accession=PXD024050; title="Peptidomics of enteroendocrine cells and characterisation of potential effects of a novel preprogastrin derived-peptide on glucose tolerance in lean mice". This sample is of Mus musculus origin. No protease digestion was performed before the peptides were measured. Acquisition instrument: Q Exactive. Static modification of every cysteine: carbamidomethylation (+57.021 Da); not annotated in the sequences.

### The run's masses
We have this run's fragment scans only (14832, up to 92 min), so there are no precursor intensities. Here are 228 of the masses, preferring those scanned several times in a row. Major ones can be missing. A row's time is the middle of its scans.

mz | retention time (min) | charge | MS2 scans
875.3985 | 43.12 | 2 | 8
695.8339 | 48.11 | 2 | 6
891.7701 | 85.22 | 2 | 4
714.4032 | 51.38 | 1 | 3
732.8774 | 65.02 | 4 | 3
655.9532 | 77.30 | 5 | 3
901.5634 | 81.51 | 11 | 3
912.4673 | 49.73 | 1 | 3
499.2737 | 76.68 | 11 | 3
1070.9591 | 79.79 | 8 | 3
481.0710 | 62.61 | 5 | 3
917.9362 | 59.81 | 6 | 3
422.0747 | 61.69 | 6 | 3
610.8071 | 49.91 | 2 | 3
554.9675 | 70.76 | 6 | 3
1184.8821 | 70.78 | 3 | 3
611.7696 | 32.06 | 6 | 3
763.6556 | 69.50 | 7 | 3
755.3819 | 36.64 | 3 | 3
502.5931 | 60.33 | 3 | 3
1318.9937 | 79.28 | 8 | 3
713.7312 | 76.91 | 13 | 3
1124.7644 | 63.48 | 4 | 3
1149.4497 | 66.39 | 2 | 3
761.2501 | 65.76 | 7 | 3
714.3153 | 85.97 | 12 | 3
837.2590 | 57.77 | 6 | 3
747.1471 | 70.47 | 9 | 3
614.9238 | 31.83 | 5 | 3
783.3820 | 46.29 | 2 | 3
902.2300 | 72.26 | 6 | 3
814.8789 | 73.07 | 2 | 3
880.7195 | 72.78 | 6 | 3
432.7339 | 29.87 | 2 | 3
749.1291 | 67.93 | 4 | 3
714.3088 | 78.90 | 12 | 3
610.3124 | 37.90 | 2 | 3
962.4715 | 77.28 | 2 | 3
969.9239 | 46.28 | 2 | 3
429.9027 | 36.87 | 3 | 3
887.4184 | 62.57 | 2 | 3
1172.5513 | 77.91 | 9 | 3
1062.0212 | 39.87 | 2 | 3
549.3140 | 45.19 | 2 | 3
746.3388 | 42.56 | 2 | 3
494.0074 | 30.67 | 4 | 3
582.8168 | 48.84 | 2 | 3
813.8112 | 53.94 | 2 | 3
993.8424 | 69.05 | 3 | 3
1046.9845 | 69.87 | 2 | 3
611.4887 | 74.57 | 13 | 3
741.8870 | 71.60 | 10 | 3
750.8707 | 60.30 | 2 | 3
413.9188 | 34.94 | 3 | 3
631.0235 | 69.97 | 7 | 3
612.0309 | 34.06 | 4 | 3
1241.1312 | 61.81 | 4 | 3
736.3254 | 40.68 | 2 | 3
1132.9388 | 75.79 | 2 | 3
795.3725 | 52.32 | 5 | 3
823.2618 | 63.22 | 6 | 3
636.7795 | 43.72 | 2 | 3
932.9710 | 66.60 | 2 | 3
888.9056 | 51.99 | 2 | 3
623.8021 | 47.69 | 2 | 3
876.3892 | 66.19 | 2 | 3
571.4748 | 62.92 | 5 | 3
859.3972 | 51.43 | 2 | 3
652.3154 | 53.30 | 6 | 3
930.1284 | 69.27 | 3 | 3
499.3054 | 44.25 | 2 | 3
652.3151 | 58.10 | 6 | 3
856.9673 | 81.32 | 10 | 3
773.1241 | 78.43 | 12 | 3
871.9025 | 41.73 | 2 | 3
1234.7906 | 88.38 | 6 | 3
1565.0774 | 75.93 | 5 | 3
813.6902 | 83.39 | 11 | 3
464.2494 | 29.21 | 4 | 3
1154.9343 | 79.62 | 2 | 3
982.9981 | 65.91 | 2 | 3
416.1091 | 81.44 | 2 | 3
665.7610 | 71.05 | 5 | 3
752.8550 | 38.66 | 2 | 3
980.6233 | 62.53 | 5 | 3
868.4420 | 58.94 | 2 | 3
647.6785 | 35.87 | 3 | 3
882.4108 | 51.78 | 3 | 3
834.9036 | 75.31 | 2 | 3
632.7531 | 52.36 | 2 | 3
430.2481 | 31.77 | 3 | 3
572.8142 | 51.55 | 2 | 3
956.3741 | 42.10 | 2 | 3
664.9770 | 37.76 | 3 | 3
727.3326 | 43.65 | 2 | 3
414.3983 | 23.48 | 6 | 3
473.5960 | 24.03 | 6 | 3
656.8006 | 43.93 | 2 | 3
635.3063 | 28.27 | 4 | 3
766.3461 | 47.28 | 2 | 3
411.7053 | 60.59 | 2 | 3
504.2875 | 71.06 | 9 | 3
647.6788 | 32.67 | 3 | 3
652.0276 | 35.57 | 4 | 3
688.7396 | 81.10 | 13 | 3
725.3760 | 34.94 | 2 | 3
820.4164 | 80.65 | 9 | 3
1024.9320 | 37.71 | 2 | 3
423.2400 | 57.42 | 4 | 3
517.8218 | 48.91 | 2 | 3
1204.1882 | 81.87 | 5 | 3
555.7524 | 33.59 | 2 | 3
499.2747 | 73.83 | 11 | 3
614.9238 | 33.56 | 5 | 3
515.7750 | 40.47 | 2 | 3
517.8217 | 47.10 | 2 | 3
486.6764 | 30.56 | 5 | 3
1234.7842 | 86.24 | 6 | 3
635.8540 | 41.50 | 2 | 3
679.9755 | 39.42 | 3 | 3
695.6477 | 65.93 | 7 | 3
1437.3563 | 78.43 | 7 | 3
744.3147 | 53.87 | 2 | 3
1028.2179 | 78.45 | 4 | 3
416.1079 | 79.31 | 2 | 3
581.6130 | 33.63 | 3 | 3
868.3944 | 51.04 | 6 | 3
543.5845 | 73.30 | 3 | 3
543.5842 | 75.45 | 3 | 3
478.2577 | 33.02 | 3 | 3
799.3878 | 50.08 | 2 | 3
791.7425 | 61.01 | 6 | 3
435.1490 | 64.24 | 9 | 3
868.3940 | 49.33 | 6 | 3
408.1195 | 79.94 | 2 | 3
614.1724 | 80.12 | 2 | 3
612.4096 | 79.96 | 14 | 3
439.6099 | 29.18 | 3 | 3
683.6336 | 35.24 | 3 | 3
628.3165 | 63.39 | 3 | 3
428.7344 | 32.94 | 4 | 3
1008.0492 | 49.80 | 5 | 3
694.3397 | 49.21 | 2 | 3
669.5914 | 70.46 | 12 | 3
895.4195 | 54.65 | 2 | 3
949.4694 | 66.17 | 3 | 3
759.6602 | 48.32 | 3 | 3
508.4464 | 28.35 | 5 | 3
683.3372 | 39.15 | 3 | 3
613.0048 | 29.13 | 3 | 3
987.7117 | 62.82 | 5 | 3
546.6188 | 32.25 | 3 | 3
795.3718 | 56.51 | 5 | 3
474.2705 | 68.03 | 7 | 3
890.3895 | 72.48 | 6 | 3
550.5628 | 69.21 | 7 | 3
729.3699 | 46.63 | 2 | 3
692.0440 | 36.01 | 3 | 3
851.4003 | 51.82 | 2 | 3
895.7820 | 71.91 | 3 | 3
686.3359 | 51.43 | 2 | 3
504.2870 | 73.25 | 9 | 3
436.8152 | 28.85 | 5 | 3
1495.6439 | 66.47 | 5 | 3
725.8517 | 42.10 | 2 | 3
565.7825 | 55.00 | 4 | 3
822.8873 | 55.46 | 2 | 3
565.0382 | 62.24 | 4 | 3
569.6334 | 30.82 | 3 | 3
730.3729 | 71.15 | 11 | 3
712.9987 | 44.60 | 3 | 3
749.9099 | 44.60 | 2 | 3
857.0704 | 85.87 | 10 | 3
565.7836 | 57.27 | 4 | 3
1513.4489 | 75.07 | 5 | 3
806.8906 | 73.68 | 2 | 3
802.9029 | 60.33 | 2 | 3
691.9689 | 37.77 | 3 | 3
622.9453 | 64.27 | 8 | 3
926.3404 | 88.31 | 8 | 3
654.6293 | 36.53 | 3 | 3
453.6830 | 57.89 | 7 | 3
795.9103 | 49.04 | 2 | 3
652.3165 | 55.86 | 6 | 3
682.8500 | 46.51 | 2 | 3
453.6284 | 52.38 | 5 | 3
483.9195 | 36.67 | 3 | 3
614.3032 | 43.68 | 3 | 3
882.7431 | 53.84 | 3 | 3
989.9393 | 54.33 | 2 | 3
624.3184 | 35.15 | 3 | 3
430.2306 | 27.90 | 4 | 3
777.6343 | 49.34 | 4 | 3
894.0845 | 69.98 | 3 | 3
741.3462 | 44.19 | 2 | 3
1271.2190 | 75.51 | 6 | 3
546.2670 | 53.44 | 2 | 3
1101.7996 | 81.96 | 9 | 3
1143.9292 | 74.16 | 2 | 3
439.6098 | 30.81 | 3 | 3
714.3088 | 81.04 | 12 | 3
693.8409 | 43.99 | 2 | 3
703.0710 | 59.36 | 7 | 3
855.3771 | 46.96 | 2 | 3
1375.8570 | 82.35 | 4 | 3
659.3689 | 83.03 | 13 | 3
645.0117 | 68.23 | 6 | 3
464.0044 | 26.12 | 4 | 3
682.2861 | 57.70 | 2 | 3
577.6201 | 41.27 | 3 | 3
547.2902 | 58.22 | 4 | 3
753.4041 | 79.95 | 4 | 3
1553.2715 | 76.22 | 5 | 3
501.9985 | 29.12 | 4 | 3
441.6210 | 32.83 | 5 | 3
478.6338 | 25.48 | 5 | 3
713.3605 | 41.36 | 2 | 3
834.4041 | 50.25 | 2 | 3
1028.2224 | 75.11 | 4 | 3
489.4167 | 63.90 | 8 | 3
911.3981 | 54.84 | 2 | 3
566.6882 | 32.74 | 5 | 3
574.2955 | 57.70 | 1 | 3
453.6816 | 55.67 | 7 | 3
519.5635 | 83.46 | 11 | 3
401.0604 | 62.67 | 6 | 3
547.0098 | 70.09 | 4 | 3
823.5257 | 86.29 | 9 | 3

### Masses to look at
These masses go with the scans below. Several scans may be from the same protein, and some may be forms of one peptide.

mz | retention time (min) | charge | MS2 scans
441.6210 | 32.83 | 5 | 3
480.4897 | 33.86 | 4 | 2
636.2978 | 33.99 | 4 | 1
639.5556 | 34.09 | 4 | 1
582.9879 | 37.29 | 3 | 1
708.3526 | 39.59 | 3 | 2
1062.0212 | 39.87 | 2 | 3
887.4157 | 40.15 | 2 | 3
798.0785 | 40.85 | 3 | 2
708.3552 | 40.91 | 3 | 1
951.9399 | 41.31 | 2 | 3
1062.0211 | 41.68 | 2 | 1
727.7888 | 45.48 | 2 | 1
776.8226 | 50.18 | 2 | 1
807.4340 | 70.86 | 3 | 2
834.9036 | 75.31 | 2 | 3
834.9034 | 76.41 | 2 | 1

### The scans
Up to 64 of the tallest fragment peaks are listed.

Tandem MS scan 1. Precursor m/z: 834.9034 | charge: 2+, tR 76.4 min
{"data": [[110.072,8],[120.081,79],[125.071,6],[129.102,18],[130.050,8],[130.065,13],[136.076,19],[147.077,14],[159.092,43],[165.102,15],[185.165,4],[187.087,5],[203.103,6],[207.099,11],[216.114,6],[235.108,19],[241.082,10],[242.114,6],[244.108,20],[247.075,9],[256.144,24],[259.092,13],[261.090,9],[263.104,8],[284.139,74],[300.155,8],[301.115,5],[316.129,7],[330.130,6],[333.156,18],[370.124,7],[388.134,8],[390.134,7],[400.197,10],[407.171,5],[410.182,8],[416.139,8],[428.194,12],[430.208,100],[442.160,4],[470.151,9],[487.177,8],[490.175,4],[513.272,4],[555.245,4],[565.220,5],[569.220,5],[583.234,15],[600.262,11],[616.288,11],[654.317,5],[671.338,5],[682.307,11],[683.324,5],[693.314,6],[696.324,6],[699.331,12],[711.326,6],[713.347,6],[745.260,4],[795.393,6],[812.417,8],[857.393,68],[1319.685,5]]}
Ranking:
* IVNGEDAIPGSWPWQ - high, 99%
Fragment assignments: 430.208 [y3]; 857.393 [y7]; 159.092 [imm(W)]; 333.156 [y2]; 147.077 [y1]; 699.331 [b7]; 428.194 [internal PGSW]; 616.288 [y4]; 682.307 [b7-NH3]; 130.050 [y1-NH3]; 300.155 [internal DAI]; 812.417 [b8]; 416.139 [internal NGED]; 316.129 [y2-NH3]; 242.114 [internal PGS]; 795.393 [b8-NH3]; 711.326 [internal PGSWPW]; 301.115 [internal NGE]; 671.338 [a7]; 185.165 [a2]; 513.272 [b5]

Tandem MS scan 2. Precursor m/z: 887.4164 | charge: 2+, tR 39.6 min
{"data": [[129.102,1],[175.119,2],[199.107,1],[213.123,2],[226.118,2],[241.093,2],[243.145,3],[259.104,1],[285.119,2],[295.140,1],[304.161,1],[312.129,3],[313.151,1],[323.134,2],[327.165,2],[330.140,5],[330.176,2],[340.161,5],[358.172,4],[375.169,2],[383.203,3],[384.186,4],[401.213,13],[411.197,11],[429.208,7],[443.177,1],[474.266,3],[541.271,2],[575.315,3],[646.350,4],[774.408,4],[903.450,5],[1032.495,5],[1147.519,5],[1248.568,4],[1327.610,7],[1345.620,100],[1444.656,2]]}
Ranking:
* ASGGGVPTDEEQATGLER - high, 99%
Fragment assignments: 1345.620 [y12]; 401.213 [a6]; 411.197 [b6-H2O]; 1327.610 [y12-H2O]; 429.208 [b6]; 1032.495 [y9]; 330.140 [b5]; 1147.519 [y10]; 903.450 [y8]; 1248.568 [y11]; 774.408 [y7]; 646.350 [y6]; 358.172 [internal QATG]; 575.315 [y5]; 474.266 [y4]; 312.129 [b5-H2O]; 175.119 [y1]; 259.104 [internal SGGG]; 443.177 [internal PTDE]; 304.161 [y2]; 199.107 [internal PT]

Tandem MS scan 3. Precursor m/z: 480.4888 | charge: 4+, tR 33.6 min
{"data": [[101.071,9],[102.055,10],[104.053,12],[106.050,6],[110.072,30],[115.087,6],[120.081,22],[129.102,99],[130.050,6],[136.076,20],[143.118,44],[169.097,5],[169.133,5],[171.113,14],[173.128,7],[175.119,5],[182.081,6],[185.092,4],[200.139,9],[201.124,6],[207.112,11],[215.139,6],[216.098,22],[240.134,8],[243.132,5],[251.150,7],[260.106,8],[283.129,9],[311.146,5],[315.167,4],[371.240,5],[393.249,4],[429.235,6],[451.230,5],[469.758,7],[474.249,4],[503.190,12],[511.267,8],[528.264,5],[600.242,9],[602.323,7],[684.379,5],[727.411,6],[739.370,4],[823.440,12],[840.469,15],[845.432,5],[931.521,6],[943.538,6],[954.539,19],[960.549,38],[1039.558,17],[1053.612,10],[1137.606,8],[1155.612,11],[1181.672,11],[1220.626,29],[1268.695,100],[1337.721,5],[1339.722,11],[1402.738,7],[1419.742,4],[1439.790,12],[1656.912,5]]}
Ranking:
* MQQDPVASSHKIDAKTY - fairly high, 90%
Fragment assignments: 110.072 [imm(H)]; 1220.626 [y11]; 136.076 [imm(Y)]; 503.190 [b4]; 104.053 [imm(M)]; 600.242 [b5]; 283.129 [y2]; 101.071 [imm(Q)]; 260.106 [b2]; 511.267 [y14+++]; 182.081 [y1]

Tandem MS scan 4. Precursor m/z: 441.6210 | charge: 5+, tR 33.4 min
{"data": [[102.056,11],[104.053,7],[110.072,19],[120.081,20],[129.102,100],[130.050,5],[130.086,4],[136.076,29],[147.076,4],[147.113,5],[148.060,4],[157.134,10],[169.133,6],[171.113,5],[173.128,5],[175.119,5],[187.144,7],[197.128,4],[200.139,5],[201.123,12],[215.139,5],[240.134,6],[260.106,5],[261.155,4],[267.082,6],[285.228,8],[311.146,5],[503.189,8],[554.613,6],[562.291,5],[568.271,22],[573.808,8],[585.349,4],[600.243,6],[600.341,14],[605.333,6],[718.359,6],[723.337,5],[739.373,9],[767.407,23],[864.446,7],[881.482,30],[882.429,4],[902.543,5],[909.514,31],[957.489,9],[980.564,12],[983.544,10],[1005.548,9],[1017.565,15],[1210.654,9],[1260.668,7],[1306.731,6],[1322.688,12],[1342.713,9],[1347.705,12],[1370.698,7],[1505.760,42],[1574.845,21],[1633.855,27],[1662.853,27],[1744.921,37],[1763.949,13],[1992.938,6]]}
Compared with scan 3, the neutral mass is about 285.14 Da heavier. The peaks in common include that scan's b2, b4 and b5. Shifted by that mass: scan 3's y2 to 568.271 (y4 here), y11 to 1505.760 (y13 here).
Ranking:
* MQQDPVASSHKIDAKTYRE - high, 99%
Fragment assignments: 1505.760 [y13]; 136.076 [imm(Y)]; 767.407 [y6]; 568.271 [y4]; 110.072 [imm(H)]; 1347.705 [y11]; 102.056 [imm(E)]; 503.189 [b4]; 104.053 [imm(M)]; 1260.668 [y10]; 600.243 [b5]; 260.106 [b2]; 130.050 [y1-H2O]; 882.429 [y7]; 148.060 [y1]

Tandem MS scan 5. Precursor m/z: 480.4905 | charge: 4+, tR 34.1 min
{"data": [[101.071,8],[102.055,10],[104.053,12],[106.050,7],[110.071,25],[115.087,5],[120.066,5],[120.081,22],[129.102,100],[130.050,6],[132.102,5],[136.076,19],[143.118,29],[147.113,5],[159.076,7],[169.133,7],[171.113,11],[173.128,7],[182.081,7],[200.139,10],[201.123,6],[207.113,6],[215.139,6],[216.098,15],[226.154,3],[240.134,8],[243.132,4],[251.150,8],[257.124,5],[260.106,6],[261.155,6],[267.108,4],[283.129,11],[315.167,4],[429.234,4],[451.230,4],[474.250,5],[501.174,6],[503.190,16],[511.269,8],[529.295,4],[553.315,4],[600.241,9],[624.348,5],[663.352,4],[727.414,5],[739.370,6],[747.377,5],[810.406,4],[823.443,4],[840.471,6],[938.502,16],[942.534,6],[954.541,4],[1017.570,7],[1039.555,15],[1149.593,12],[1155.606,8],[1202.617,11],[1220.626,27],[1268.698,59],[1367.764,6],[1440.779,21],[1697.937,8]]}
Same precursor as scan 3. Shared peaks include scan 3's b2, b4, b5, y1, y2, y11 and y14+++.
Ranking:
* MQQDPVASSHKIDAKTY - high, 99%
Fragment assignments: 1220.626 [y11]; 110.071 [imm(H)]; 136.076 [imm(Y)]; 503.190 [b4]; 104.053 [imm(M)]; 1149.593 [y10]; 283.129 [y2]; 1202.617 [y11-H2O]; 600.241 [b5]; 101.071 [imm(Q)]; 511.269 [y14+++]; 182.081 [y1]; 260.106 [b2]; 315.167 [internal DAK]; 810.406 [b15-NH3++]

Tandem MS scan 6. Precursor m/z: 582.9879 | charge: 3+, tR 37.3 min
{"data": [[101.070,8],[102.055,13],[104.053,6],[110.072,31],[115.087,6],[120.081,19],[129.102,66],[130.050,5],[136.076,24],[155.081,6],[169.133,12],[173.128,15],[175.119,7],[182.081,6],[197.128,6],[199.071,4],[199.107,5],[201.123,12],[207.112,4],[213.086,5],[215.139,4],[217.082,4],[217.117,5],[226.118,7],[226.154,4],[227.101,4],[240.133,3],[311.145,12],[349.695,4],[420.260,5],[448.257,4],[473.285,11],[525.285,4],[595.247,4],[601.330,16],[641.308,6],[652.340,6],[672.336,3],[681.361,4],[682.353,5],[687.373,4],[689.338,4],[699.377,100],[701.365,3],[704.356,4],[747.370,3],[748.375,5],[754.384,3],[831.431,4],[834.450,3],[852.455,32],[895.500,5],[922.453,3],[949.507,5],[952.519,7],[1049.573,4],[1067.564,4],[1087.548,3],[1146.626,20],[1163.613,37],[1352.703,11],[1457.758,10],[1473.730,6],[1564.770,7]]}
Ranking:
* SLGKGSAPPGPVPEGQIR - high, 99%
Fragment assignments: 699.377 [y6]; 852.455 [b10]; 1146.626 [y11]; 601.330 [b7]; 173.128 [a2]; 102.055 [imm(E)]; 201.123 [b2]; 473.285 [y4]; 101.070 [imm(Q)]; 175.119 [y1]; 952.519 [y9]; 949.507 [b11]; 895.500 [y8]; 682.353 [y6-NH3]; 448.257 [y8++]; 349.695 [b8++]; 1049.573 [y10]; 681.361 [y14++]; 525.285 [y10++]; 834.450 [b10-H2O]; 240.133 [b3-H2O]

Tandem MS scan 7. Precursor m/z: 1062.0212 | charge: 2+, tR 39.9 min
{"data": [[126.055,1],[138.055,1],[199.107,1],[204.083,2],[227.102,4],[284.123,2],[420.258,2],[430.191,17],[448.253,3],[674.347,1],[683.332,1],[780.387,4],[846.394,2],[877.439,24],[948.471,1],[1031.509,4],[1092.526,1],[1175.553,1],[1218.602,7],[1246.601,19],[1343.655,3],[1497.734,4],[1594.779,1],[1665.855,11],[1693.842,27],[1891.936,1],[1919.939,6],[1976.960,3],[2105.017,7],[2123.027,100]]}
Ranking:
* [Acetyl]-SGESSRSLGKGSAPPGPVPEGQ - high, 99%
Fragment assignments: 2123.027 [precursor]; 1693.842 [b18]; 877.439 [y9]; 1246.601 [b13]; 430.191 [y4]; 1665.855 [a18]; 1218.602 [a13]; 1919.939 [b20]; 1031.509 [b10]; 780.387 [y8]; 227.102 [internal PE]; 1497.734 [b16]; 1976.960 [b21]; 1343.655 [b14]; 448.253 [internal PPGPV]; 284.123 [internal PEG]; 846.394 [b8]; 948.471 [y10]; 199.107 [internal PE-CO]; 1891.936 [a20]; 683.332 [y7]; 1175.553 [b12]; 1092.526 [y12]; 1594.779 [b17]

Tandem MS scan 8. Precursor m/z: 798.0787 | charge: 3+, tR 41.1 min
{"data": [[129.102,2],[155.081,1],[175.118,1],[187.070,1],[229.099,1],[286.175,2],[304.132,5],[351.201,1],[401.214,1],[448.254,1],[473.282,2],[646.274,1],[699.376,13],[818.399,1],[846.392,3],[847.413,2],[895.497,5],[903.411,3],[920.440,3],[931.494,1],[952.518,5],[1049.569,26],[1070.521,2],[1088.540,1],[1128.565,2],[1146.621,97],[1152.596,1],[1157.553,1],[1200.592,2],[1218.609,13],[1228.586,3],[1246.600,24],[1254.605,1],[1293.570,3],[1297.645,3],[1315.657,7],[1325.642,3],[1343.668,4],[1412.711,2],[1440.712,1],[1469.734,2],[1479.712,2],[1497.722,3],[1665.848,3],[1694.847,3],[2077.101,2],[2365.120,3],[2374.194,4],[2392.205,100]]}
Against scan 7, this peptide measures about 269.19 Da heavier. Shared peaks include that scan's b8, b13 and b16. Shifted by that mass: scan 7's y4 to 699.376 (y6 here), y7 to 952.518 (y9 here), y8 to 1049.569 (y10 here), y9 to 1146.621 (y11 here).
Ranking:
* [Acetyl]-SGESSRSLGKGSAPPGPVPEGQIR - high, 99%
Fragment assignments: 2392.205 [precursor]; 1146.621 [y11]; 1049.569 [y10]; 1246.600 [b13]; 1218.609 [a13]; 699.376 [y6]; 895.497 [y8]; 952.518 [y9]; 1228.586 [b13-H2O]; 1325.642 [b14-H2O]; 846.392 [b8]; 1497.722 [b16]; 903.411 [b9]; 473.282 [y4]; 1469.734 [a16]; 1070.521 [b11-H2O]; 1479.712 [b16-H2O]; 1412.711 [a15]; 2077.101 [y21]; 448.254 [y8++]; 187.070 [b2]; 646.274 [b6]; 175.118 [y1]; 1157.553 [b12-H2O]; 818.399 [a8]; 351.201 [internal PGPV]; 1440.712 [b15]; 155.081 [internal PG]

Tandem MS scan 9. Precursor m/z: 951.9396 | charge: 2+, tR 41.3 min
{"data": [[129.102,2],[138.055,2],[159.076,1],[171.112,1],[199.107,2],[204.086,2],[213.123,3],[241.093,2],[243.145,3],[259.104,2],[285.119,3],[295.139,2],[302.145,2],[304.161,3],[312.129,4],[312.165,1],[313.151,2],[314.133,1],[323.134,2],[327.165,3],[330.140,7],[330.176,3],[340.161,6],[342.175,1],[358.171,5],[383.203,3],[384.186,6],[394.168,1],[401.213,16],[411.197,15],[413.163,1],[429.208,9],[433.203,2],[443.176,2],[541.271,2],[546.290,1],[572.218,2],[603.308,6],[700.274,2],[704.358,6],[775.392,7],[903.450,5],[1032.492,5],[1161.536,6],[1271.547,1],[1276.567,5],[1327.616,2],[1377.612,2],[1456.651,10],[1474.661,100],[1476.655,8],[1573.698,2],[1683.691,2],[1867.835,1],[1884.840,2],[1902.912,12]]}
Compared with scan 2, this peptide measures about 129.05 Da heavier. The peaks in common include scan 2's b5 and b6. Moved by the same mass: that scan's y1 to 304.161 (y2 here), y2 to 433.203 (y3 here), y4 to 603.308 (y5 here), y5 to 704.358 (y6 here), y6 to 775.392 (y7 here).
Ranking:
* ASGGGVPTDEEQATGLERE - high, 99%
Fragment assignments: 1474.661 [y13]; 401.213 [a6]; 411.197 [b6-H2O]; 1456.651 [y13-H2O]; 429.208 [b6]; 775.392 [y7]; 330.140 [b5]; 704.358 [y6]; 603.308 [y5]; 1161.536 [y10]; 903.450 [y8]; 1276.567 [y11]; 1032.492 [y9]; 358.171 [internal QATG]; 312.129 [b5-H2O]; 304.161 [y2]; 433.203 [y3]; 1377.612 [y12]; 443.176 [internal PTDE]; 259.104 [internal SGGG]; 572.218 [internal PTDEE]; 199.107 [internal PT]; 700.274 [internal PTDEEQ]; 302.145 [a5]; 171.112 [internal GL]; 314.133 [internal PTD]; 546.290 [y4]; 159.076 [b2]

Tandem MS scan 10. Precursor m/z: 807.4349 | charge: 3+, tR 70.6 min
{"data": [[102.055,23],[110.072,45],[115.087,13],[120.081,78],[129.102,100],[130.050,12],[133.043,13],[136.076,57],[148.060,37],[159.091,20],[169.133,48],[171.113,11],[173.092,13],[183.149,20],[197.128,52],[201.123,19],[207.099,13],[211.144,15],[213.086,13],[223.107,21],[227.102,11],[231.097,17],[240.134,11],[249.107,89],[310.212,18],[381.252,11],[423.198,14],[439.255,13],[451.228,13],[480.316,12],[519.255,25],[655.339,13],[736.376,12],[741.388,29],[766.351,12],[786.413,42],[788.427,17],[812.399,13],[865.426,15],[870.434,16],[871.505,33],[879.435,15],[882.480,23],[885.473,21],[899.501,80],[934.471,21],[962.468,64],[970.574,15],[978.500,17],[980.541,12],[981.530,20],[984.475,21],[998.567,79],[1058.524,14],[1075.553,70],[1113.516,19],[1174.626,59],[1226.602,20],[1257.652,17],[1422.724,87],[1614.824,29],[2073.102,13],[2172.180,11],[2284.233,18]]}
Ranking:
* FEKNPLGLVPVLENSQGHLVTE - high, 99%
Fragment assignments: 249.107 [y2]; 1422.724 [y13]; 899.501 [b8]; 998.567 [b9]; 120.081 [imm(F)]; 197.128 [internal VP]; 169.133 [internal VP-CO]; 110.072 [imm(H)]; 786.413 [b7]; 148.060 [y1]; 871.505 [a8]; 519.255 [b4]; 102.055 [imm(E)]; 882.480 [b8-NH3]; 984.475 [y9]; 183.149 [internal PL-CO]; 1226.602 [y11]; 981.530 [b9-NH3]; 1113.516 [y10]; 201.123 [internal VT]; 310.212 [internal LVP]; 231.097 [y2-H2O]; 870.434 [y8]; 211.144 [internal PL]; 970.574 [a9]; 655.339 [y6]; 2073.102 [b19]; 439.255 [internal PVLE]; 480.316 [internal PLGLV]; 130.050 [y1-H2O]; 2172.180 [b20]; 381.252 [internal PLGL]; 171.113 [internal LG]

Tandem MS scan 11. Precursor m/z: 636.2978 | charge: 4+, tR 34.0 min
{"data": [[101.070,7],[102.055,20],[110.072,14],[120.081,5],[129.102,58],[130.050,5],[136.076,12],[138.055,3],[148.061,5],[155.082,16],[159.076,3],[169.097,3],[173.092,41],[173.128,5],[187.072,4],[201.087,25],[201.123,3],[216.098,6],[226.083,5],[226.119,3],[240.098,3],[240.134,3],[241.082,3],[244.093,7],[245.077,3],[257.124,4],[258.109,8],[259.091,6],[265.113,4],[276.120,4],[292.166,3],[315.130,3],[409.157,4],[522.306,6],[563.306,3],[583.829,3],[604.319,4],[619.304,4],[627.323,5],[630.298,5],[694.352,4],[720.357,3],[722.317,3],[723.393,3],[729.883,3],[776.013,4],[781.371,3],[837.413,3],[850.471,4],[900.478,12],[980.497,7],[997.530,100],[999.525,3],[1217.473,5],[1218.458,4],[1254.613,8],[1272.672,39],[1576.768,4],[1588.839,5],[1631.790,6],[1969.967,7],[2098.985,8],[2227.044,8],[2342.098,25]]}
Ranking:
* AENEEDEHSVNYKPPAQKSIQE - high, 99%
Fragment assignments: 997.530 [y9]; 173.092 [a2]; 201.087 [b2]; 2342.098 [y20]; 102.055 [imm(E)]; 110.072 [imm(H)]; 136.076 [imm(Y)]; 900.478 [y8]; 258.109 [y2-H2O]; 2098.985 [y18]; 1969.967 [y17]; 244.093 [internal EN]; 101.070 [imm(Q)]; 980.497 [y9-NH3]; 259.091 [y2-NH3]; 216.098 [internal EN-CO]; 522.306 [internal PPAQK]; 148.061 [y1]; 226.083 [internal EN-H2O]; 1588.839 [y14]; 130.050 [y1-H2O]; 173.128 [internal SI-CO]; 276.120 [y2]; 781.371 [y20+++]; 169.097 [internal PA]; 315.130 [b3]; 245.077 [internal ED]; 292.166 [internal YK]; 201.123 [internal SI]

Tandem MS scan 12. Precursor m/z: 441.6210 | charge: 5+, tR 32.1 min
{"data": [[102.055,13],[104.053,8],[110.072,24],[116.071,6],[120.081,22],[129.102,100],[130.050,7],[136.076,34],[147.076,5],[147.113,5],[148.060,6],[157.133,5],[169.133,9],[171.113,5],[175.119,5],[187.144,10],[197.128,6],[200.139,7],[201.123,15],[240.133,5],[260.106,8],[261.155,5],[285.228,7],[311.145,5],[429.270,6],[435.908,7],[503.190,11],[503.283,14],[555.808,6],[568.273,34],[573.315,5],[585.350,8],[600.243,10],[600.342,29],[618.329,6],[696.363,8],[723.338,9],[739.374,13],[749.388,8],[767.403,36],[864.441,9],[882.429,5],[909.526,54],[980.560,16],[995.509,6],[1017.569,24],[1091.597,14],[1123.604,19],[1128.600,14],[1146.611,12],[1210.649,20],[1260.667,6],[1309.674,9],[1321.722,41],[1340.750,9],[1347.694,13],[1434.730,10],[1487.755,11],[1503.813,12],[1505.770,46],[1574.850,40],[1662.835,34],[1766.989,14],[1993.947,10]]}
Same precursor as scan 4. Recurring here: that scan's b5, y1, y4, y6, y7, y10, y11 and y13.
Ranking:
* MQQDPVASSHKIDAKTYRE - high, 99%
Fragment assignments: 1505.770 [y13]; 767.403 [y6]; 136.076 [imm(Y)]; 568.273 [y4]; 110.072 [imm(H)]; 1123.604 [y9]; 102.055 [imm(E)]; 1347.694 [y11]; 503.190 [b4]; 1487.755 [y13-H2O]; 1434.730 [y12]; 600.243 [b5]; 696.363 [y5]; 260.106 [b2]; 104.053 [imm(M)]; 749.388 [y6-H2O]; 130.050 [y1-H2O]; 995.509 [y8]; 1260.667 [y10]; 148.060 [y1]; 882.429 [y7]

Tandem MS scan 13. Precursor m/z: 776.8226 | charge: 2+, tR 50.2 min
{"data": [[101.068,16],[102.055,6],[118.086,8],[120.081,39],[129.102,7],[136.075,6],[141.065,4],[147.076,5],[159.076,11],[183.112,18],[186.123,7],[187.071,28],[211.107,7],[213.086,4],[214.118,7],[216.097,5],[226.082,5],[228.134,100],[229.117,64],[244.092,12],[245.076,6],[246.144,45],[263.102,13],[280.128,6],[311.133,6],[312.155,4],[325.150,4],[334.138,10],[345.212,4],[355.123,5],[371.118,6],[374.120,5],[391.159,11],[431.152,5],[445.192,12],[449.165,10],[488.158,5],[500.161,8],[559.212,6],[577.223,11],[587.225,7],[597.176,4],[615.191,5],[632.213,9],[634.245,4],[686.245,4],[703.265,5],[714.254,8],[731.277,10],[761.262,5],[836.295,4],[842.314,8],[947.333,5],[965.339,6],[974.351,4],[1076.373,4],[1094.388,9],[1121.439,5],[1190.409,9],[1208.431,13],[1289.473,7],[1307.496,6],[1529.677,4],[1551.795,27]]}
Ranking:
* GEFDQGSDEENVQV - high, 99%
Fragment assignments: 228.134 [y2-H2O]; 229.117 [y2-NH3]; 246.144 [y2]; 120.081 [imm(F)]; 187.071 [b2]; 1208.431 [b11]; 263.102 [internal FD]; 244.092 [internal DQ]; 577.223 [b5]; 159.076 [a2]; 391.159 [internal FDQ]; 449.165 [b4]; 334.138 [b3]; 1190.409 [b11-H2O]; 1094.388 [b10]; 118.086 [y1]; 186.123 [internal NV-CO]; 214.118 [internal NV]; 102.055 [imm(E)]; 1307.496 [b12]; 559.212 [b5-H2O]; 245.076 [internal DE]; 965.339 [b9]; 703.265 [b7-H2O]; 488.158 [internal DEEN]; 374.120 [internal DEE]; 216.097 [internal DQ-CO]; 431.152 [b4-H2O]; 947.333 [b9-H2O]; 1076.373 [b10-H2O]; 345.212 [y3]; 634.245 [b6]; 836.295 [b8]

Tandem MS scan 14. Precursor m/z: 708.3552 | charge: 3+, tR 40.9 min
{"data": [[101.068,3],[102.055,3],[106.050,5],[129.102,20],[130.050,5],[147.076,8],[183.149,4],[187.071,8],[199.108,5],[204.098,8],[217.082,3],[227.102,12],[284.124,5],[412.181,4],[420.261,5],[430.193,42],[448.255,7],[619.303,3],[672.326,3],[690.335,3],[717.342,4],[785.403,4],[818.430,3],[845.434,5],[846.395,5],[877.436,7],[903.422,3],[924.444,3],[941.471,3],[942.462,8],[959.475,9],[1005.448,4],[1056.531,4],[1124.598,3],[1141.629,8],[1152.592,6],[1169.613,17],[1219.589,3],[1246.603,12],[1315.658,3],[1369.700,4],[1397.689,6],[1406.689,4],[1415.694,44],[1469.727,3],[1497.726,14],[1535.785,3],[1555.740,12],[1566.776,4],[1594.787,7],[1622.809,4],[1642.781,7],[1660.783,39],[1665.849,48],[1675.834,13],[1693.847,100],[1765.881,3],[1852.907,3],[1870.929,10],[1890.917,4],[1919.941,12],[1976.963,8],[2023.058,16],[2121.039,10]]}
The same neutral mass as scan 7, at another charge. Recurring here: that scan's b13, b16, b17, b18, b20, b21, y4 and y9.
Ranking:
* [Acetyl]-SGESSRSLGKGSAPPGPVPEGQ - fairly high, 90%
Fragment assignments: 1693.847 [b18]; 1665.849 [a18]; 430.193 [y4]; 1497.726 [b16]; 1675.834 [b18-H2O]; 1919.941 [b20]; 227.102 [internal PE]; 1246.603 [b13]; 204.098 [y2]; 147.076 [y1]; 1976.963 [b21]; 187.071 [b2]; 448.255 [internal PPGPV]; 1594.787 [b17]; 877.436 [y9]; 284.124 [internal PEG]; 130.050 [b1]; 846.395 [b8]; 199.108 [internal PE-CO]; 1566.776 [a17]; 412.181 [y4-H2O]; 102.055 [a1]; 217.082 [internal ES]; 1469.727 [a16]; 903.422 [b9]; 672.326 [b14++]

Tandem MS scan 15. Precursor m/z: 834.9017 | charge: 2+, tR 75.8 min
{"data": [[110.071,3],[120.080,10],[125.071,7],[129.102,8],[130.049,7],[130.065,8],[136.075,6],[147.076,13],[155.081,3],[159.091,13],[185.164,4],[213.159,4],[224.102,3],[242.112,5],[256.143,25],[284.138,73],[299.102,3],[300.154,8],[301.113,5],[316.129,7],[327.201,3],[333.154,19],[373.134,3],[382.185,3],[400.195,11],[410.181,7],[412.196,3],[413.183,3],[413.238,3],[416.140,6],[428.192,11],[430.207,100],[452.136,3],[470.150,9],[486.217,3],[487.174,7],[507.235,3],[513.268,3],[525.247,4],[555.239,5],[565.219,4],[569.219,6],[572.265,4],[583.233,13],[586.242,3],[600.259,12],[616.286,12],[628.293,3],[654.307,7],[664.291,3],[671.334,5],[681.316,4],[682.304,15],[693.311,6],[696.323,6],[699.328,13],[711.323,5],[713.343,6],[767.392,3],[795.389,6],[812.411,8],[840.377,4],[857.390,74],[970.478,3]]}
The same precursor as scan 1. Recurring here: that scan's b5, b7, b8, y1, y2, y3, y4 and y7.
Ranking:
* IVNGEDAIPGSWPWQ - high, 99%
Fragment assignments: 430.207 [y3]; 857.390 [y7]; 284.138 [internal WP]; 256.143 [internal WP-CO]; 333.154 [y2]; 682.304 [b7-NH3]; 147.076 [y1]; 699.328 [b7]; 159.091 [imm(W)]; 616.286 [y4]; 428.192 [internal PGSW]; 812.411 [b8]; 300.154 [internal DAI]; 130.049 [y1-NH3]; 316.129 [y2-NH3]; 795.389 [b8-NH3]; 416.140 [internal NGED]; 242.112 [internal PGS]; 711.323 [internal PGSWPW]; 301.113 [internal NGE]; 671.334 [a7]; 185.164 [a2]; 525.247 [internal PGSWP]; 681.316 [b7-H2O]; 213.159 [b2]; 513.268 [b5]; 413.183 [y3-NH3]; 373.134 [internal GEDA]; 412.196 [y3-H2O]; 628.293 [b6]; 970.478 [y8]; 155.081 [internal PG]; 327.201 [b3]; 224.102 [internal PGS-H2O]

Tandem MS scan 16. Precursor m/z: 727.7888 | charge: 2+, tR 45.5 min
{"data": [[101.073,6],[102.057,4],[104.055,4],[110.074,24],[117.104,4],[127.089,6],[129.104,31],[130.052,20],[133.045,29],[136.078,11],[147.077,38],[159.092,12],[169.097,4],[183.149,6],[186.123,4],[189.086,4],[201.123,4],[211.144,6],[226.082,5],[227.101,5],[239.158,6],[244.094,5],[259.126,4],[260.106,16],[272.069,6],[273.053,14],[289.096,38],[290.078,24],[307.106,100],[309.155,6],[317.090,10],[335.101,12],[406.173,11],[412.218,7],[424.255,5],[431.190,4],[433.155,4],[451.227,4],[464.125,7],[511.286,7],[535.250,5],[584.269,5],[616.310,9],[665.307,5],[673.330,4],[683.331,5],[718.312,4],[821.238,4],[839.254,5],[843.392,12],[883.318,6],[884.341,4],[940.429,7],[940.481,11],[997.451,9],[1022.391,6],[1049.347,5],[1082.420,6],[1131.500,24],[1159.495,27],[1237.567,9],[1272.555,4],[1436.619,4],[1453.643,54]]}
Ranking:
* SSCMGDSGGPLVCQ - fairly high, 90%
Fragment assignments: 307.106 [y2]; 147.077 [y1]; 289.096 [y2-H2O]; 290.078 [y2-NH3]; 335.101 [b3]; 406.173 [y3]; 317.090 [b3-H2O]; 616.310 [y5]; 464.125 [internal CMGD]; 839.254 [b9]; 673.330 [y6]

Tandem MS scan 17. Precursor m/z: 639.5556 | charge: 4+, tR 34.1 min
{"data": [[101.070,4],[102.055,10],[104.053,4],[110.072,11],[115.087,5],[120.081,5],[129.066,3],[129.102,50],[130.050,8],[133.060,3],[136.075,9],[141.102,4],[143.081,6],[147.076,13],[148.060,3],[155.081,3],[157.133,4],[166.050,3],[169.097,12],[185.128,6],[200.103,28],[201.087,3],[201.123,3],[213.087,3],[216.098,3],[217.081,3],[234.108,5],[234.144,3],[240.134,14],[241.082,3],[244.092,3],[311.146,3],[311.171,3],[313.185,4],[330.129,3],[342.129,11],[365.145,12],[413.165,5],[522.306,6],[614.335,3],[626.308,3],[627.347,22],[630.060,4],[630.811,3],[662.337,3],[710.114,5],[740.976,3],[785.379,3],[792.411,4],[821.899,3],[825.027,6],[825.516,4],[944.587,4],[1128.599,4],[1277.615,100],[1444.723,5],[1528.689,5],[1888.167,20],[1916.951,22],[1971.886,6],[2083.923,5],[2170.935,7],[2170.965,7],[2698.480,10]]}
Ranking:
* AQIAAENEEDEHSVNYKPPAQKS - low, 60%
Fragment assignments: 200.103 [b2]; 627.347 [y6]; 110.072 [imm(H)]; 102.055 [imm(E)]; 136.075 [imm(Y)]; 1971.886 [y17]; 2083.923 [y18-NH3]; 101.070 [imm(Q)]; 313.185 [b3]; 234.144 [y2]

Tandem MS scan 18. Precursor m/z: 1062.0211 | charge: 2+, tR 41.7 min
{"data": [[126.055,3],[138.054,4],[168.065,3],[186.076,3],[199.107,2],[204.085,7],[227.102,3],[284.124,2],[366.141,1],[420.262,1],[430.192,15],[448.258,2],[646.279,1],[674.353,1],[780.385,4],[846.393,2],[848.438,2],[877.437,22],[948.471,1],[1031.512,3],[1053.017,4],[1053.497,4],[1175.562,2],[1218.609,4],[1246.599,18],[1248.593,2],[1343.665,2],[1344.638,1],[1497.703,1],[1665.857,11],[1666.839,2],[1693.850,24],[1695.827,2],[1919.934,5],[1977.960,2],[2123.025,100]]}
The same precursor as scan 7, but 2 min later. The peaks in common include scan 7's b13, b14, b18, b20, y4, y8, y9 and y10.
Ranking:
* [Acetyl]-SGESSRSLGKGSAPPGPVPEGQ - fairly high, 90%
Fragment assignments: 2123.025 [precursor]; 1693.850 [b18]; 877.437 [y9]; 1246.599 [b13]; 430.192 [y4]; 1665.857 [a18]; 1919.934 [b20]; 1053.497 [precursor-NH3++]; 780.385 [y8]; 1218.609 [a13]; 1053.017 [precursor-H2O++]; 1031.512 [b10]; 227.102 [internal PE]; 1343.665 [b14]; 846.393 [b8]; 284.124 [internal PEG]; 199.107 [internal PE-CO]; 1175.562 [b12]; 646.279 [b6]; 948.471 [y10]

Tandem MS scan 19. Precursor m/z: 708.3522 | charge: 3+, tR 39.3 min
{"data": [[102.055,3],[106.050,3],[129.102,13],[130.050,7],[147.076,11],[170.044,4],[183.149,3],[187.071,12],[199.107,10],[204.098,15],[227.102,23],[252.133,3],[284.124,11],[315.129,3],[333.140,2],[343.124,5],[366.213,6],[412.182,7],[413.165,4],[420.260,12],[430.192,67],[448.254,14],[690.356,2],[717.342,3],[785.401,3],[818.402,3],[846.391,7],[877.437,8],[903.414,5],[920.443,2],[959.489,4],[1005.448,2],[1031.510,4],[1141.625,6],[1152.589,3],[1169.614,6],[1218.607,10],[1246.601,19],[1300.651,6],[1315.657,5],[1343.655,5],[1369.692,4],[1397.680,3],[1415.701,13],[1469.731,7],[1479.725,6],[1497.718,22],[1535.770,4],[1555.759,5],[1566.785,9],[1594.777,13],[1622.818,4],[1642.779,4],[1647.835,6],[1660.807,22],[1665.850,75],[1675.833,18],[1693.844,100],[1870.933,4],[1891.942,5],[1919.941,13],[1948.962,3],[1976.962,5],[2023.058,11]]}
Same neutral mass as scan 7, in a different charge state. Recurring here: that scan's b14, b16, b17, b18, b20, b21, y4 and y9.
Ranking:
* [Acetyl]-SGESSRSLGKGSAPPGPVPEGQ - high, 99%
Fragment assignments: 1693.844 [b18]; 1665.850 [a18]; 430.192 [y4]; 227.102 [internal PE]; 1497.718 [b16]; 1246.601 [b13]; 1675.833 [b18-H2O]; 204.098 [y2]; 448.254 [internal PPGPV]; 1594.777 [b17]; 1919.941 [b20]; 187.071 [b2]; 284.124 [internal PEG]; 147.076 [y1]; 1218.607 [a13]; 199.107 [internal PE-CO]; 1566.785 [a17]; 877.437 [y9]; 846.391 [b8]; 1469.731 [a16]; 130.050 [b1]; 412.182 [y4-H2O]; 1479.725 [b16-H2O]; 1343.655 [b14]; 1315.657 [a14]; 1976.962 [b21]; 1891.942 [a20]; 903.414 [b9]; 1031.510 [b10]; 413.165 [y4-NH3]; 818.402 [a8]; 315.129 [y3-H2O]; 1948.962 [a21]; 102.055 [a1]; 252.133 [internal PPG]; 333.140 [y3]

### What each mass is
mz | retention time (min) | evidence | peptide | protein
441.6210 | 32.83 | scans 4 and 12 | MQQDPVASSHKIDAKTYRE | Gsto1
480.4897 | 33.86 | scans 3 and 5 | MQQDPVASSHKIDAKTY | Gsto1
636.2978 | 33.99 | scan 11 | AENEEDEHSVNYKPPAQKSIQE | Arhgdia
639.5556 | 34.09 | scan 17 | AQIAAENEEDEHSVNYKPPAQKS (uncertain) | Arhgdia, if the peptide is right
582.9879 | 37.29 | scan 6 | SLGKGSAPPGPVPEGQIR | Gsto1
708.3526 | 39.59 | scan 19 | [Acetyl]-SGESSRSLGKGSAPPGPVPEGQ | Gsto1
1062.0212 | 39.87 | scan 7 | [Acetyl]-SGESSRSLGKGSAPPGPVPEGQ | Gsto1
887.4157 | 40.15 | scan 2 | ASGGGVPTDEEQATGLER | Cox5b
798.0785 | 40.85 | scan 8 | [Acetyl]-SGESSRSLGKGSAPPGPVPEGQIR | Gsto1
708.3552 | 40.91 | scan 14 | [Acetyl]-SGESSRSLGKGSAPPGPVPEGQ | Gsto1
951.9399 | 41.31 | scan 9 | ASGGGVPTDEEQATGLERE | Cox5b
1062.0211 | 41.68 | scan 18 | [Acetyl]-SGESSRSLGKGSAPPGPVPEGQ | Gsto1
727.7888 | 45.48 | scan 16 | SSCMGDSGGPLVCQ | Ctrb1
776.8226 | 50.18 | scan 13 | GEFDQGSDEENVQV | Ctrb1
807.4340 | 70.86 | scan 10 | FEKNPLGLVPVLENSQGHLVTE | Gsto1
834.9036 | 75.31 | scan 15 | IVNGEDAIPGSWPWQ | Ctrb1
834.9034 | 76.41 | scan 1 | IVNGEDAIPGSWPWQ | Ctrb1

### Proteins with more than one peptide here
- Scans 1, 13, 15 and 16: 3 peptides of Chymotrypsinogen B (Ctrb1, Q9CR35). These scans cover residues 34-48, 87-100 and 207-220 of its 263 residues.
- Scans 2 and 9: 2 peptides of Cytochrome c oxidase subunit 5B, mitochondrial (Cox5b, P19536). These scans cover residues 31-49 of its 128 residues.
- Scans 3, 4, 5, 6, 7, 8, 10, 12, 14, 18 and 19: 6 peptides of Glutathione S-transferase omega-1 (Gsto1, O09131). These scans cover residues 2-25, 64-85 and 205-223 of its 240 residues.